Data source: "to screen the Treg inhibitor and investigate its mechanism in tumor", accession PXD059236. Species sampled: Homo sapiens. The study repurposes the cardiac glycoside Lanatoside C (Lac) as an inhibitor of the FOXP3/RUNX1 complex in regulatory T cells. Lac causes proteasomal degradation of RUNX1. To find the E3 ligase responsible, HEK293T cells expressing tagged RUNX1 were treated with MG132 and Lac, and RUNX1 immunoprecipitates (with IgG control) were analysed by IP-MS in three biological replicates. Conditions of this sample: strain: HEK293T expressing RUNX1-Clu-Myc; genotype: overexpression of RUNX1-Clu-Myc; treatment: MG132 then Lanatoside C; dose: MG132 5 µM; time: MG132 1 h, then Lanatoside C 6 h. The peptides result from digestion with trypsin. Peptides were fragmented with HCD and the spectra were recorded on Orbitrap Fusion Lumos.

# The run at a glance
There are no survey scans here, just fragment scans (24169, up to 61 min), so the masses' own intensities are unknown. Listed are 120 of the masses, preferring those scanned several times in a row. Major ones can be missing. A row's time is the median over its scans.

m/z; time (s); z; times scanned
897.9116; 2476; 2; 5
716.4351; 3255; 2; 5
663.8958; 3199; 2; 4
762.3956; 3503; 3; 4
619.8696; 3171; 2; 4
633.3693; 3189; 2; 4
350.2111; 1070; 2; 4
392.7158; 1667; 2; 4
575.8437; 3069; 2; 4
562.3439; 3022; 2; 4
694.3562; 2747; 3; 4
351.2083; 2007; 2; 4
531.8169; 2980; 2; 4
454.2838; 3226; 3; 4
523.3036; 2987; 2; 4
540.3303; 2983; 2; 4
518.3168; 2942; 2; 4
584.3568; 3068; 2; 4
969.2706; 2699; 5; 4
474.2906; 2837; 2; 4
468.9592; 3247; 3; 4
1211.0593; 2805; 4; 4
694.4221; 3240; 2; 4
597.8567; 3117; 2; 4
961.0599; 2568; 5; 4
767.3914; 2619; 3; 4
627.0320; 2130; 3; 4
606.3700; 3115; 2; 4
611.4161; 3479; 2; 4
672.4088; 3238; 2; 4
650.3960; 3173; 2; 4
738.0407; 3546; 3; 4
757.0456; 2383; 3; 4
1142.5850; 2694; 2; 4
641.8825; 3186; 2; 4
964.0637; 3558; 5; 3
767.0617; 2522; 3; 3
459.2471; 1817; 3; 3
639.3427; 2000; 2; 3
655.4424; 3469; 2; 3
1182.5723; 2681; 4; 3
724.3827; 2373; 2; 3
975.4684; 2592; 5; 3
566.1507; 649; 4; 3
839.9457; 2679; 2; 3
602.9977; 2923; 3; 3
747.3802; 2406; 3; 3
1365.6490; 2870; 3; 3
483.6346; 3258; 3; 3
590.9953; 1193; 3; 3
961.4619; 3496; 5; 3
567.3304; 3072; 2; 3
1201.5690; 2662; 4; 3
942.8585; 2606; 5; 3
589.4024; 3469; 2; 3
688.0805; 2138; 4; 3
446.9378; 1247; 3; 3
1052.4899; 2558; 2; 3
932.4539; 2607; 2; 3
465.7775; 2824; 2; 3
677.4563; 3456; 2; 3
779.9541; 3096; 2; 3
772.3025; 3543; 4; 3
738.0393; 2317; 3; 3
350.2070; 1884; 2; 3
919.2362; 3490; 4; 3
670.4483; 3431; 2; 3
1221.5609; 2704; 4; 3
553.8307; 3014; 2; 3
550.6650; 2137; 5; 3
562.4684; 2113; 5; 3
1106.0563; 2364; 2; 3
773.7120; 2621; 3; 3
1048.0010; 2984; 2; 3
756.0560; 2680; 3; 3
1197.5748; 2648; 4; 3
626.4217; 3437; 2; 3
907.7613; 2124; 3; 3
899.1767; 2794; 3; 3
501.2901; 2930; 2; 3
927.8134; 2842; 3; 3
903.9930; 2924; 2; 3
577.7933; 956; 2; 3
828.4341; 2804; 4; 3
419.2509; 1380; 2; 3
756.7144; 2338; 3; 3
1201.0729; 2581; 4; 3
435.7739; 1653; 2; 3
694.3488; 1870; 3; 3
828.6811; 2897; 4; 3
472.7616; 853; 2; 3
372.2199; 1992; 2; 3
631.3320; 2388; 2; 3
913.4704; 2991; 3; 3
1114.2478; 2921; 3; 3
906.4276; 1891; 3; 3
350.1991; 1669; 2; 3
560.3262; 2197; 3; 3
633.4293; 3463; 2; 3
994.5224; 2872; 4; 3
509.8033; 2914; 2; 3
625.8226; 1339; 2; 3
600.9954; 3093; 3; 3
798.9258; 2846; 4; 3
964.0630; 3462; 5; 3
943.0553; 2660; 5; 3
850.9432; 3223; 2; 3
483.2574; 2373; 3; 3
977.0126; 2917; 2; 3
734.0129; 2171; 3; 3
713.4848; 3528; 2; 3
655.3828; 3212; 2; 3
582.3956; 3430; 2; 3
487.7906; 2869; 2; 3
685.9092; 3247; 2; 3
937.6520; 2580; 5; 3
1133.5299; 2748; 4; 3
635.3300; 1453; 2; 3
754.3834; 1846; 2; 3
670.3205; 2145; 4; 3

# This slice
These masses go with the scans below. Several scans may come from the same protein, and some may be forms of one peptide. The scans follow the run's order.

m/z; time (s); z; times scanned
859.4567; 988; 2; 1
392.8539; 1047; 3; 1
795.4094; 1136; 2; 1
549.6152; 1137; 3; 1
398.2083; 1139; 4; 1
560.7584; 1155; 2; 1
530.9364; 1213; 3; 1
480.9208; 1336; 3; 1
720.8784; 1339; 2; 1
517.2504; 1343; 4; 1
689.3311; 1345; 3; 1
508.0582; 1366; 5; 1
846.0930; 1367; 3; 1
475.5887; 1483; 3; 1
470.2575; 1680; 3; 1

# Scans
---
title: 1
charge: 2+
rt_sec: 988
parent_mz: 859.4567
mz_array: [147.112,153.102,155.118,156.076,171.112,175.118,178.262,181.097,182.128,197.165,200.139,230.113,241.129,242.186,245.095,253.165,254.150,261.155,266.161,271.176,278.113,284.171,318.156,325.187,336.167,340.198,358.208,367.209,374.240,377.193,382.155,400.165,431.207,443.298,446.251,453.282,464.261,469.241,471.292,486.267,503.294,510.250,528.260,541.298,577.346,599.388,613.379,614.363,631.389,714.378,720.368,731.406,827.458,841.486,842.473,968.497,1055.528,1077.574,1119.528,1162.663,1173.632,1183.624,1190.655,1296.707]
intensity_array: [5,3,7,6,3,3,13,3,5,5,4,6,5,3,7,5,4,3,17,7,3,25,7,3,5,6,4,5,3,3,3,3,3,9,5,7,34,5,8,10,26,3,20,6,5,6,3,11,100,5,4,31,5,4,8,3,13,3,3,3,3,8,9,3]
Identified fragments: 147.112 y1, 284.171 y2, 431.207 y3, 528.260 y4, 1119.528 y9, 200.139 b2, 271.176 b3, 358.208 b4, 471.292 b5, 599.388 b6, 1077.574 b10, 1190.655 b11, 266.161 y2-H2O, 367.209 y3-CH4SO, 464.261 y4-CH4SO, 510.250 y4-H2O, 577.346 y5-CH4SO, 968.497 y8-CH4SO, 1055.528 y9-CH4SO, 1183.624 y10-CH4SO, 1296.707 y11-CH4SO, 182.128 b2-H2O, 253.165 b3-H2O, 254.150 b3-NH3, 340.198 b4-H2O, 453.282 b5-H2O, 1173.632 b11-NH3, 443.298 a5, 1162.663 a11, 827.458 precursor-CH4SO^2+, 230.113 AAS internal, 325.187 NLP internal, 382.155 PM[+15.9949]H internal
Ranking:
- KAASLKSNYNLPM[+15.9949]HK | high
From: Large ribosomal subunit protein uL4 (RPL4, P36578)

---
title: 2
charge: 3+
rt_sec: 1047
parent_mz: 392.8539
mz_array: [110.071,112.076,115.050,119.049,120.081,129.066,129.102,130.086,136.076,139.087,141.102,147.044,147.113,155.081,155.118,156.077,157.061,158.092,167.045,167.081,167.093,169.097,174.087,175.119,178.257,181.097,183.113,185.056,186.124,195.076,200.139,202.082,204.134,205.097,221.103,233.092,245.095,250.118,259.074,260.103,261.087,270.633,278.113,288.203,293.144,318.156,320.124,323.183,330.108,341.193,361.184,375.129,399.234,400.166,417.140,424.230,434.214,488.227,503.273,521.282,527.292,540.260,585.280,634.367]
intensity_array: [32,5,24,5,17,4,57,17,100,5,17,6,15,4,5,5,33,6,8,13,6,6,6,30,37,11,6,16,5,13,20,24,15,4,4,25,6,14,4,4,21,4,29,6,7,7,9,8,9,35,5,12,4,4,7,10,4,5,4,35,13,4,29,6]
Identified fragments: 147.113 y1, 341.193 y2, 488.227 y3, 585.280 y4, 293.144 y4^2+, 202.082 b2, 129.102 y1-H2O, 130.086 y1-NH3, 323.183 y2-H2O, 424.230 y3-CH4SO, 521.282 y4-CH4SO, 634.367 y5-CH4SO, 185.056 b2-NH3, 174.087 a2, 110.071 imm(H), 136.076 imm(Y)
Ranking:
- SNYNLPM[+15.9949]H[+57.0215]K | medium
From: Large ribosomal subunit protein uL4 (RPL4, P36578), if the peptide is right

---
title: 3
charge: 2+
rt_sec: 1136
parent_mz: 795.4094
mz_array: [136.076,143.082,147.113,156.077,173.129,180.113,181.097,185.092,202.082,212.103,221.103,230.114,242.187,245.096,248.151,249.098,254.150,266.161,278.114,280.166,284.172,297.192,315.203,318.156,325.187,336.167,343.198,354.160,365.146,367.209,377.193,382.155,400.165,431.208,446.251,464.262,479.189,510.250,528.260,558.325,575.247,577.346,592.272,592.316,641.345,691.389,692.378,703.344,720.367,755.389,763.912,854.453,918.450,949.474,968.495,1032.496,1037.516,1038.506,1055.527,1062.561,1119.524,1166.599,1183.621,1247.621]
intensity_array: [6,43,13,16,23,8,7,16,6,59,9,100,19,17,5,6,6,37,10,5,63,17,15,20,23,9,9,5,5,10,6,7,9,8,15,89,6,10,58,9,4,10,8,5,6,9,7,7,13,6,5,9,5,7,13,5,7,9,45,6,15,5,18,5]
Compared with scan 1, the neutral mass is about 128.09 Da lighter. Recurring here: that scan's y1, y2, y3, y4 and y9. Moved by the same mass: that scan's b3 to 143.082 (b2 here), b4 to 230.114 (b3 here), b5 to 343.198 (b4 here), b10 to 949.474 (b9 here), b11 to 1062.561 (b10 here).
Identified fragments: 147.113 y1, 284.172 y2, 431.208 y3, 528.260 y4, 641.345 y5, 755.389 y6, 918.450 y7, 1032.496 y8, 1119.524 y9, 1247.621 y10, 143.082 b2, 230.114 b3, 343.198 b4, 558.325 b6, 949.474 b9, 1062.561 b10, 266.161 y2-H2O, 367.209 y3-CH4SO, 464.262 y4-CH4SO, 510.250 y4-H2O, 577.346 y5-CH4SO, 691.389 y6-CH4SO, 854.453 y7-CH4SO, 968.495 y8-CH4SO, 1055.527 y9-CH4SO, 1183.621 y10-CH4SO, 212.103 b3-H2O, 325.187 b4-H2O, 315.203 a4, 202.082 SN internal, 242.187 LK internal, 245.096 PM[+15.9949] internal, 278.114 NY internal, 365.146 SNY internal, 382.155 PM[+15.9949]H internal, 479.189 SNYN internal, 136.076 imm(Y)
Ranking:
- AASLKSNYNLPM[+15.9949]HK | high
From: Large ribosomal subunit protein uL4 (RPL4, P36578)

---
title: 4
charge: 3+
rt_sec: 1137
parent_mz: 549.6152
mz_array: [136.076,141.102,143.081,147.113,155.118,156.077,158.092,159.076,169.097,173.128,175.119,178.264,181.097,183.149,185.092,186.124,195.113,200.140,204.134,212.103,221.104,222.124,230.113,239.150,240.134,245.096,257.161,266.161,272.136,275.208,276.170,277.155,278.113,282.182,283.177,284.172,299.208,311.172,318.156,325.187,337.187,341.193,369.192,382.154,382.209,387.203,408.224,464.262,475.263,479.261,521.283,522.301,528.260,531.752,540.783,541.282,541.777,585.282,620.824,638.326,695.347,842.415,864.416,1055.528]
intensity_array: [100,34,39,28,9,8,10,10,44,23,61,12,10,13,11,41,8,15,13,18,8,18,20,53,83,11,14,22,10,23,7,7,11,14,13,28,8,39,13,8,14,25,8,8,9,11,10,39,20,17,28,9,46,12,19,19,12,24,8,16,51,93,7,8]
Identified fragments: 147.113 y1, 284.172 y2, 528.260 y4, 143.081 b2, 230.113 b3, 266.161 y2-H2O, 464.262 y4-CH4SO, 1055.528 y9-CH4SO, 212.103 b3-H2O, 325.187 b4-H2O, 382.154 PM[+15.9949]H internal, 136.076 imm(Y)
Ranking:
- AASLK[+57.0215]SNYNLPM[+15.9949]HK | very low
- AASLKSNYNLPM[+15.9949]HK[+57.0215] | very low
From: Large ribosomal subunit protein uL4 (RPL4, P36578), if the peptide is right

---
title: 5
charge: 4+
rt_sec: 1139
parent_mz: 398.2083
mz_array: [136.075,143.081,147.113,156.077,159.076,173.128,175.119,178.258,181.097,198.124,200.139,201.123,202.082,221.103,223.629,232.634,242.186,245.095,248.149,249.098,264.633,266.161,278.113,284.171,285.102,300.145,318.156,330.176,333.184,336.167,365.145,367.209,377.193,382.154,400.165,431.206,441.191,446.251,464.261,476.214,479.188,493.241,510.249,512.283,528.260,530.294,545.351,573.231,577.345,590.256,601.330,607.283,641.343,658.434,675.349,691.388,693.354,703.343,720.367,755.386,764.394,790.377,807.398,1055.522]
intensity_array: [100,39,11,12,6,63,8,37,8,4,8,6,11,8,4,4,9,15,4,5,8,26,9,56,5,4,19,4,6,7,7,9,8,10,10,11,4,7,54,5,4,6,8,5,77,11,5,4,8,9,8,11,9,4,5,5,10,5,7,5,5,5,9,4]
Same neutral mass as scan 3, in a different charge state and at about the same time. The peaks in common include scan 3's b2, y1, y2, y3, y4, y5 and y6.
Identified fragments: 147.113 y1, 284.171 y2, 431.206 y3, 528.260 y4, 264.633 y4^2+, 641.343 y5, 755.386 y6, 143.081 b2, 266.161 y2-H2O, 367.209 y3-CH4SO, 464.261 y4-CH4SO, 510.249 y4-H2O, 232.634 y4-CH4SO^2+, 577.345 y5-CH4SO, 691.388 y6-CH4SO, 1055.522 y9-CH4SO, 330.176 KSN internal, 365.145 SNY internal, 382.154 PM[+15.9949]H internal, 479.188 SNYN internal, 493.241 KSNY internal, 136.075 imm(Y)
Ranking:
- AASLKSNYNLPM[+15.9949]HK | high
From: Large ribosomal subunit protein uL4 (RPL4, P36578)

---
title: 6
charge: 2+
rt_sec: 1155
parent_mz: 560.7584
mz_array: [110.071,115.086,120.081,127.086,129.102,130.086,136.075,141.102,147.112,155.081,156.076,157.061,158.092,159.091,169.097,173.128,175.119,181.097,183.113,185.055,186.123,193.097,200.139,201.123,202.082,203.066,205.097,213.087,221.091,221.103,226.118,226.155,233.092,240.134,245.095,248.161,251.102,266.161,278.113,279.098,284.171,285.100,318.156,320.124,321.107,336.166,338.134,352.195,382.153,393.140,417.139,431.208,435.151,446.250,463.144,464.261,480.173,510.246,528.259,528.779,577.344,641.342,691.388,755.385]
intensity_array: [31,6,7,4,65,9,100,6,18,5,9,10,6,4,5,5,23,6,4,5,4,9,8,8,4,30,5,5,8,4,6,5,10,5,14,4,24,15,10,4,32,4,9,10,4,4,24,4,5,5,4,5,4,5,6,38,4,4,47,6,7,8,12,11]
Relative to scan 5, this peptide measures about 469.30 Da lighter. Recurring here: scan 5's y1, y2, y3, y4, y5 and y6.
Identified fragments: 147.112 y1, 284.171 y2, 431.208 y3, 528.259 y4, 641.342 y5, 755.385 y6, 203.066 b2, 480.173 b4, 129.102 y1-H2O, 130.086 y1-NH3, 266.161 y2-H2O, 464.261 y4-CH4SO, 510.246 y4-H2O, 577.344 y5-CH4SO, 691.388 y6-CH4SO, 185.055 b2-H2O, 463.144 b4-NH3, 338.134 a3, 245.095 PM[+15.9949] internal, 251.102 N[+0.9840]Y-CO internal, 278.113 YN internal, 279.098 N[+0.9840]Y internal, 285.100 M[+15.9949]H internal, 382.153 PM[+15.9949]H internal, 393.140 N[+0.9840]YN internal, 110.071 imm(H), 136.075 imm(Y)
Ranking:
- SN[+0.9840]YNLPM[+15.9949]HK | high
From: Large ribosomal subunit protein uL4 (RPL4, P36578)

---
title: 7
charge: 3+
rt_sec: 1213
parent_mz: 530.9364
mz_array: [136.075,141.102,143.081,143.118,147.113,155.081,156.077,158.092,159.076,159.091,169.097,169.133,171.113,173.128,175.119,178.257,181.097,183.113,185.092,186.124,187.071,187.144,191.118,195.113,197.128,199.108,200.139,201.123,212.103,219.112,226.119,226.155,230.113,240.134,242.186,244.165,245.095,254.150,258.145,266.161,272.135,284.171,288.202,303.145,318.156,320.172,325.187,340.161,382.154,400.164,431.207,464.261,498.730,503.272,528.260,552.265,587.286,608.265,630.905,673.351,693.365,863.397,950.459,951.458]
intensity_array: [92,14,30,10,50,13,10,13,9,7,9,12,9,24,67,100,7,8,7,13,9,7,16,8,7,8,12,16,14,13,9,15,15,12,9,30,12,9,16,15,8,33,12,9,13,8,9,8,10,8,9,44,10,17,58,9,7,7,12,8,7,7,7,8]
Relative to scan 3, this peptide measures about 0.98 Da heavier. Shared peaks include that scan's b2, b3, y1, y2, y3 and y4. Moved by the same mass: scan 3's b9 to 950.459.
Identified fragments: 147.113 y1, 284.171 y2, 431.207 y3, 528.260 y4, 143.081 b2, 230.113 b3, 673.351 b7, 950.459 b9, 266.161 y2-H2O, 464.261 y4-CH4SO, 212.103 b3-H2O, 325.187 b4-H2O, 382.154 PM[+15.9949]H internal, 136.075 imm(Y), 951.458 b9 isotope
Ranking:
- AASLKSN[+0.9840]YNLPM[+15.9949]HK | fairly high
- AASLKSNYN[+0.9840]LPM[+15.9949]HK | very low
From: Large ribosomal subunit protein uL4 (RPL4, P36578)

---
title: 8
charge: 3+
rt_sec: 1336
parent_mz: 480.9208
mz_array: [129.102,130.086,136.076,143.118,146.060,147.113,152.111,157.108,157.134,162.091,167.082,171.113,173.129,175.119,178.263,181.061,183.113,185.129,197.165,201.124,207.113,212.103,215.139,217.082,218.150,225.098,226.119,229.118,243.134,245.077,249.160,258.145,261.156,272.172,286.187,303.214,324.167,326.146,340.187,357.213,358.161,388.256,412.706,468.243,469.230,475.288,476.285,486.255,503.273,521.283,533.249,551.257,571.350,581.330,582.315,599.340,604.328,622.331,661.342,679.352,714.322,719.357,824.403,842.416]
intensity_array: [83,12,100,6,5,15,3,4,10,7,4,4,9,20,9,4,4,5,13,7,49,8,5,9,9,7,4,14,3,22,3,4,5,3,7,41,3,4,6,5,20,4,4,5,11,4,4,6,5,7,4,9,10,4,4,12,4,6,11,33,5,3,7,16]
Identified fragments: 147.113 y1, 303.214 y2, 152.111 y2^2+, 521.283 y3, 622.331 y4, 679.352 y5, 842.416 y6, 357.213 b3, 486.255 b4, 599.340 b5, 129.102 y1-H2O, 130.086 y1-NH3, 286.187 y2-NH3, 503.273 y3-H2O, 661.342 y5-H2O, 824.403 y6-H2O, 412.706 y6-H2O^2+, 340.187 b3-NH3, 468.243 b4-H2O, 469.230 b4-NH3, 581.330 b5-H2O, 582.315 b5-NH3, 201.124 LD-CO internal, 215.139 EL-CO internal, 217.082 DE-CO internal, 229.118 LD internal, 243.134 EL internal, 245.077 DE internal, 358.161 LDE internal, 533.249 GTW[+31.9898]R internal, 136.076 imm(Y)
Ranking:
- KLDELYGTW[+31.9898]RK | fairly high
From: Large ribosomal subunit protein uL4 (RPL4, P36578)

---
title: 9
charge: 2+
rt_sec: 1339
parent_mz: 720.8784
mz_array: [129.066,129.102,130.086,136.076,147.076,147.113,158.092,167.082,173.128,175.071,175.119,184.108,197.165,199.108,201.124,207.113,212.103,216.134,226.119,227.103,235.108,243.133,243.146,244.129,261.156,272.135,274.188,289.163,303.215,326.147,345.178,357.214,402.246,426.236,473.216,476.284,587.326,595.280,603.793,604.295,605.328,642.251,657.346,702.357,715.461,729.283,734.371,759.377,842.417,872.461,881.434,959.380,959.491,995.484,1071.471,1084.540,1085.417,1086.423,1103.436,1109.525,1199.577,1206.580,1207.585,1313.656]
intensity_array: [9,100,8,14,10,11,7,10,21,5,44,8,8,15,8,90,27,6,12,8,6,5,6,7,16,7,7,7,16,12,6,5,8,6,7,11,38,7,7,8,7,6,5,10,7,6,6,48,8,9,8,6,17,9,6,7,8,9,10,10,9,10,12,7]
Identified fragments: 147.113 y1, 303.215 y2, 842.417 y6, 1084.540 y8, 1199.577 y9, 357.214 b3, 129.102 y1-H2O, 130.086 y1-NH3, 136.076 imm(Y)
Ranking:
- KLDELYGTW[+31.9898]RK | very low
From: Large ribosomal subunit protein uL4 (RPL4, P36578), if the peptide is right

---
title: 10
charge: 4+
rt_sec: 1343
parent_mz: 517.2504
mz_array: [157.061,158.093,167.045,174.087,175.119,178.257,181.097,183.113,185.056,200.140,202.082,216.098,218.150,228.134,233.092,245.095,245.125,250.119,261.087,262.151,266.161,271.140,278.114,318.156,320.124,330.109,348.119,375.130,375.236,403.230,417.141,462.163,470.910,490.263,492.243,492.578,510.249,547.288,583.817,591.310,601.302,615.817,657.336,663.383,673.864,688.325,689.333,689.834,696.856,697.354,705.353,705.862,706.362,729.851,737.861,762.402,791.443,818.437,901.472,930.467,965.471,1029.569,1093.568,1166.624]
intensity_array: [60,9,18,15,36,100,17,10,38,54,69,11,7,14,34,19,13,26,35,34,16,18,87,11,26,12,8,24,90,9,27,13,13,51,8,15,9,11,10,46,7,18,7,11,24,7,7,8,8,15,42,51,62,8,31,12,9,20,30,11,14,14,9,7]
Identified fragments: 175.119 y1, 262.151 y2, 375.236 y3, 490.263 y4, 591.310 y5, 705.353 y6, 818.437 y7, 965.471 y8, 1093.568 y9, 547.288 y9^2+, 615.817 y10^2+, 737.861 y12^2+, 492.243 y12^3+, 202.082 b2, 689.333 b6, 158.093 y1-NH3, 245.125 y2-NH3, 688.325 y6-NH3, 901.472 y8-CH4SO, 1029.569 y9-CH4SO, 1166.624 y10-CH4SO, 583.817 y10-CH4SO^2+, 705.862 y12-CH4SO^2+, 185.056 b2-NH3, 348.119 b3-NH3, 462.163 b4-NH3, 174.087 a2, 510.249 PM[+15.9949]HK internal, 706.362 y12-CH4SO^2+ isotope
Ranking:
- SNYNLPM[+15.9949]HKM[+15.9949]INTDLSR | high
From: Large ribosomal subunit protein uL4 (RPL4, P36578)

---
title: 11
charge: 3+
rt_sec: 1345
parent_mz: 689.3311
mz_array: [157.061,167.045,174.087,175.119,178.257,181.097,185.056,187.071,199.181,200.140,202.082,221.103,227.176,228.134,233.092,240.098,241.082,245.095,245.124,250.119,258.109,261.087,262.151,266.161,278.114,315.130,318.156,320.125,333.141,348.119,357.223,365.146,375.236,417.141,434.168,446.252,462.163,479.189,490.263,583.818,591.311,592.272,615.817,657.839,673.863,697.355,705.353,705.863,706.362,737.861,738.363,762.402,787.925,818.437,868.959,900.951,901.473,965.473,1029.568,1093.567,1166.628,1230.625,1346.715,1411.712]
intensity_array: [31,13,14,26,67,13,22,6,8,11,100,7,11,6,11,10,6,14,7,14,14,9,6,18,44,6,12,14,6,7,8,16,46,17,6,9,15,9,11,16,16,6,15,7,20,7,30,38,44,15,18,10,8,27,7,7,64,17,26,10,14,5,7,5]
Same neutral mass as scan 10, in a different charge state and at about the same time. Recurring here: that scan's y4, y5, y6, y7, y8, y9, y10^2+ and y12^2+.
Identified fragments: 175.119 y1, 262.151 y2, 375.236 y3, 490.263 y4, 591.311 y5, 705.353 y6, 818.437 y7, 965.473 y8, 1093.567 y9, 1230.625 y10, 615.817 y10^2+, 737.861 y12^2+, 202.082 b2, 365.146 b3, 479.189 b4, 592.272 b5, 245.124 y2-NH3, 357.223 y3-H2O, 901.473 y8-CH4SO, 1029.568 y9-CH4SO, 1166.628 y10-CH4SO, 583.818 y10-CH4SO^2+, 705.863 y12-CH4SO^2+, 185.056 b2-NH3, 348.119 b3-NH3, 462.163 b4-NH3, 174.087 a2, 706.362 y12-CH4SO^2+ isotope, 738.363 y12^2+ isotope
Ranking:
- SNYNLPM[+15.9949]HKM[+15.9949]INTDLSR | high
From: Large ribosomal subunit protein uL4 (RPL4, P36578)

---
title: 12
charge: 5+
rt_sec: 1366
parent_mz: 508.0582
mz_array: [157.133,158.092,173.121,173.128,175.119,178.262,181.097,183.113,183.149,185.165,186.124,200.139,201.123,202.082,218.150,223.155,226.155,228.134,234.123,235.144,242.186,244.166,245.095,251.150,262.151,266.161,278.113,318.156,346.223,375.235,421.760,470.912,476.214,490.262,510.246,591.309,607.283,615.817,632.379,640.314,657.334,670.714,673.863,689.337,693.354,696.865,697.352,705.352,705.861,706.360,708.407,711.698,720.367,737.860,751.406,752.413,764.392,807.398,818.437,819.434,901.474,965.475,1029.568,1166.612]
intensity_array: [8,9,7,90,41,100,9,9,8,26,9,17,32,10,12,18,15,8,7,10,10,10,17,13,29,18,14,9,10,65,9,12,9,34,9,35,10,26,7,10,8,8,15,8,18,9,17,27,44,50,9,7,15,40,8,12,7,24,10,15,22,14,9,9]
Relative to scan 10, the neutral mass is about 470.28 Da heavier. Shared peaks include scan 10's y3, y4, y5, y6, y7, y8, y10^2+ and y12^2+.
Identified fragments: 175.119 y1, 262.151 y2, 375.235 y3, 490.262 y4, 591.309 y5, 705.352 y6, 818.437 y7, 965.475 y8, 615.817 y10^2+, 689.337 y11^2+, 737.860 y12^2+, 158.092 y1-NH3, 901.474 y8-CH4SO, 1029.568 y9-CH4SO, 657.334 y11-CH4SO^2+, 705.861 y12-CH4SO^2+, 476.214 M[+15.9949]INT internal, 510.246 PM[+15.9949]HK internal, 706.360 y12-CH4SO^2+ isotope
Ranking:
- AASLKSNYNLPM[+15.9949]HKM[+15.9949]INTDLSR | high
From: Large ribosomal subunit protein uL4 (RPL4, P36578)

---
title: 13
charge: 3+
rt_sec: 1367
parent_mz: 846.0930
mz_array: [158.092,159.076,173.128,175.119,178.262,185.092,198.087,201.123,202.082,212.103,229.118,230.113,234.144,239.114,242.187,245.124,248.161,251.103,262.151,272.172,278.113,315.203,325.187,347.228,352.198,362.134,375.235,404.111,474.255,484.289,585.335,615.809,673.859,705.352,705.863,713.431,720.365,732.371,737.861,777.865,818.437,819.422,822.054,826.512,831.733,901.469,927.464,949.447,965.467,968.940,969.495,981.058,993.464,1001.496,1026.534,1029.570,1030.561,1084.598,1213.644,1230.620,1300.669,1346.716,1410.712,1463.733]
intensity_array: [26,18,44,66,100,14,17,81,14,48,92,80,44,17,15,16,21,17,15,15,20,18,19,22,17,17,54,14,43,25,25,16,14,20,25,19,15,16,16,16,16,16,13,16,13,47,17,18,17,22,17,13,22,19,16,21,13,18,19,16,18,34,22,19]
The same neutral mass as scan 12, in a different charge state and at about the same time. Shared peaks include that scan's y1, y2, y3, y6, y7, y8 and y12^2+.
Identified fragments: 175.119 y1, 262.151 y2, 375.235 y3, 705.352 y6, 818.437 y7, 965.467 y8, 1230.620 y10, 737.861 y12^2+, 230.113 b3, 158.092 y1-NH3, 245.124 y2-NH3, 901.469 y8-CH4SO, 1029.570 y9-CH4SO, 1410.712 y12-CH4SO, 705.863 y12-CH4SO^2+, 212.103 b3-H2O, 325.187 b4-H2O
Ranking:
- AASLKSNYNLPM[+15.9949]HKM[+15.9949]INTDLSR | fairly high
From: Large ribosomal subunit protein uL4 (RPL4, P36578)

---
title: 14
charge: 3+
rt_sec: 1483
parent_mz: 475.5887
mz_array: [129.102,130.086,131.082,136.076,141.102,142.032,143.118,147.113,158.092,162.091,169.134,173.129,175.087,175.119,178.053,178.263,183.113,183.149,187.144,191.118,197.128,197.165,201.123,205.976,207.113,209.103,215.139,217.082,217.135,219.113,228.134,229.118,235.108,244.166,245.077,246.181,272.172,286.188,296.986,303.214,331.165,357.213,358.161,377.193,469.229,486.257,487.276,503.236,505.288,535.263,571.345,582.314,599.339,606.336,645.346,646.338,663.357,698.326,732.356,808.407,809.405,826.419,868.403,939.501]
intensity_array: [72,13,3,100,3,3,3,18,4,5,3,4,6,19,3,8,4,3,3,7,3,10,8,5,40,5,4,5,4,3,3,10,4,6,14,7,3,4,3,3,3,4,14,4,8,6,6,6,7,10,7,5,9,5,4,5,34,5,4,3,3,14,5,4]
Compared with scan 8, the neutral mass is about 16.00 Da lighter. The peaks in common include that scan's b3, b4, b5, y1 and y2. Shifted by that mass: scan 8's y3 to 505.288, y4 to 606.336, y5 to 663.357, y6 to 826.419.
Identified fragments: 147.113 y1, 303.214 y2, 505.288 y3, 606.336 y4, 663.357 y5, 826.419 y6, 939.501 y7, 357.213 b3, 486.257 b4, 599.339 b5, 129.102 y1-H2O, 130.086 y1-NH3, 286.188 y2-NH3, 487.276 y3-H2O, 645.346 y5-H2O, 808.407 y6-H2O, 469.229 b4-NH3, 582.314 b5-NH3, 571.345 a5, 201.123 LD-CO internal, 217.082 DE-CO internal, 229.118 LD internal, 245.077 DE internal, 358.161 LDE internal, 136.076 imm(Y), 809.405 y6-H2O isotope
Ranking:
- KLDELYGTW[+15.9949]RK | fairly high
From: Large ribosomal subunit protein uL4 (RPL4, P36578)

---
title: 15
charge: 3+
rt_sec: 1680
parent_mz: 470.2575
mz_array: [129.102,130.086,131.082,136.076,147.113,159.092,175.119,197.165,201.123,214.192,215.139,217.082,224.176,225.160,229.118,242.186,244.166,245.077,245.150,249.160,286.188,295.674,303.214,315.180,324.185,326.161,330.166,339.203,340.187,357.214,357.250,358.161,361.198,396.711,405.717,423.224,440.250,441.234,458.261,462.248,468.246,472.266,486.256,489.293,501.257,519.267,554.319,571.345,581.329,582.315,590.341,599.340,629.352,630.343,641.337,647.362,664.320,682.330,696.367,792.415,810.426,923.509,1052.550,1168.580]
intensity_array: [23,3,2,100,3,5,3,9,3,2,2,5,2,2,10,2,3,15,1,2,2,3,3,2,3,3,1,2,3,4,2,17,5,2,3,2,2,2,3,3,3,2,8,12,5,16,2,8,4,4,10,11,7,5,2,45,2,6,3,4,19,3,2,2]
Compared with scan 14, this peptide measures about 15.99 Da lighter. Recurring here: that scan's b3, b4, b5, y1 and y2. Moved by the same mass: that scan's y3 to 489.293, y4 to 590.341, y5 to 647.362, y6 to 810.426, y7 to 923.509.
Identified fragments: 147.113 y1, 303.214 y2, 489.293 y3, 245.150 y3^2+, 590.341 y4, 295.674 y4^2+, 647.362 y5, 324.185 y5^2+, 810.426 y6, 405.717 y6^2+, 923.509 y7, 1052.550 y8, 242.186 b2, 357.214 b3, 486.256 b4, 599.340 b5, 129.102 y1-H2O, 130.086 y1-NH3, 286.188 y2-NH3, 472.266 y3-NH3, 629.352 y5-H2O, 315.180 y5-H2O^2+, 792.415 y6-H2O, 396.711 y6-H2O^2+, 224.176 b2-H2O, 225.160 b2-NH3, 339.203 b3-H2O, 340.187 b3-NH3, 468.246 b4-H2O, 581.329 b5-H2O, 582.315 b5-NH3, 214.192 a2, 458.261 a4, 571.345 a5, 201.123 LD-CO internal, 217.082 DE-CO internal, 229.118 LD internal, 245.077 DE internal, 358.161 LDE internal, 501.257 GTWR internal, 136.076 imm(Y), 159.092 imm(W)
Ranking:
- KLDELYGTWRK | high
From: Large ribosomal subunit protein uL4 (RPL4, P36578)

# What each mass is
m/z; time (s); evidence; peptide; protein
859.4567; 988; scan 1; KAASLKSNYNLPM[+15.9949]HK; RPL4
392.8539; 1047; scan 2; SNYNLPM[+15.9949]H[+57.0215]K (uncertain); RPL4, if the peptide is right
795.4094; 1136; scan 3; AASLKSNYNLPM[+15.9949]HK; RPL4
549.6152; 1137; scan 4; AASLK[+57.0215]SNYNLPM[+15.9949]HK (only a guess); RPL4, if the peptide is right
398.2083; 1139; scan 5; AASLKSNYNLPM[+15.9949]HK; RPL4
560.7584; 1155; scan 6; SN[+0.9840]YNLPM[+15.9949]HK; RPL4
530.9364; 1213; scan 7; AASLKSN[+0.9840]YNLPM[+15.9949]HK (site uncertain); RPL4
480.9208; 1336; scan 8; KLDELYGTW[+31.9898]RK; RPL4
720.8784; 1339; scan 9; KLDELYGTW[+31.9898]RK (only a guess); RPL4, if the peptide is right
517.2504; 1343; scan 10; SNYNLPM[+15.9949]HKM[+15.9949]INTDLSR; RPL4
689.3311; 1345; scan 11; SNYNLPM[+15.9949]HKM[+15.9949]INTDLSR; RPL4
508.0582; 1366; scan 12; AASLKSNYNLPM[+15.9949]HKM[+15.9949]INTDLSR; RPL4
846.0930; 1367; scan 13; AASLKSNYNLPM[+15.9949]HKM[+15.9949]INTDLSR; RPL4
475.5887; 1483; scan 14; KLDELYGTW[+15.9949]RK; RPL4
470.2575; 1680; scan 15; KLDELYGTWRK; RPL4

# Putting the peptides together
- Scans 1, 3, 5, 6, 7, 8, 10, 11, 12, 13, 14 and 15: 6 peptides of Large ribosomal subunit protein uL4 (RPL4, P36578). These scans cover residues 259-291 of its 427 residues. Scans 2, 4 and 9 may belong here too.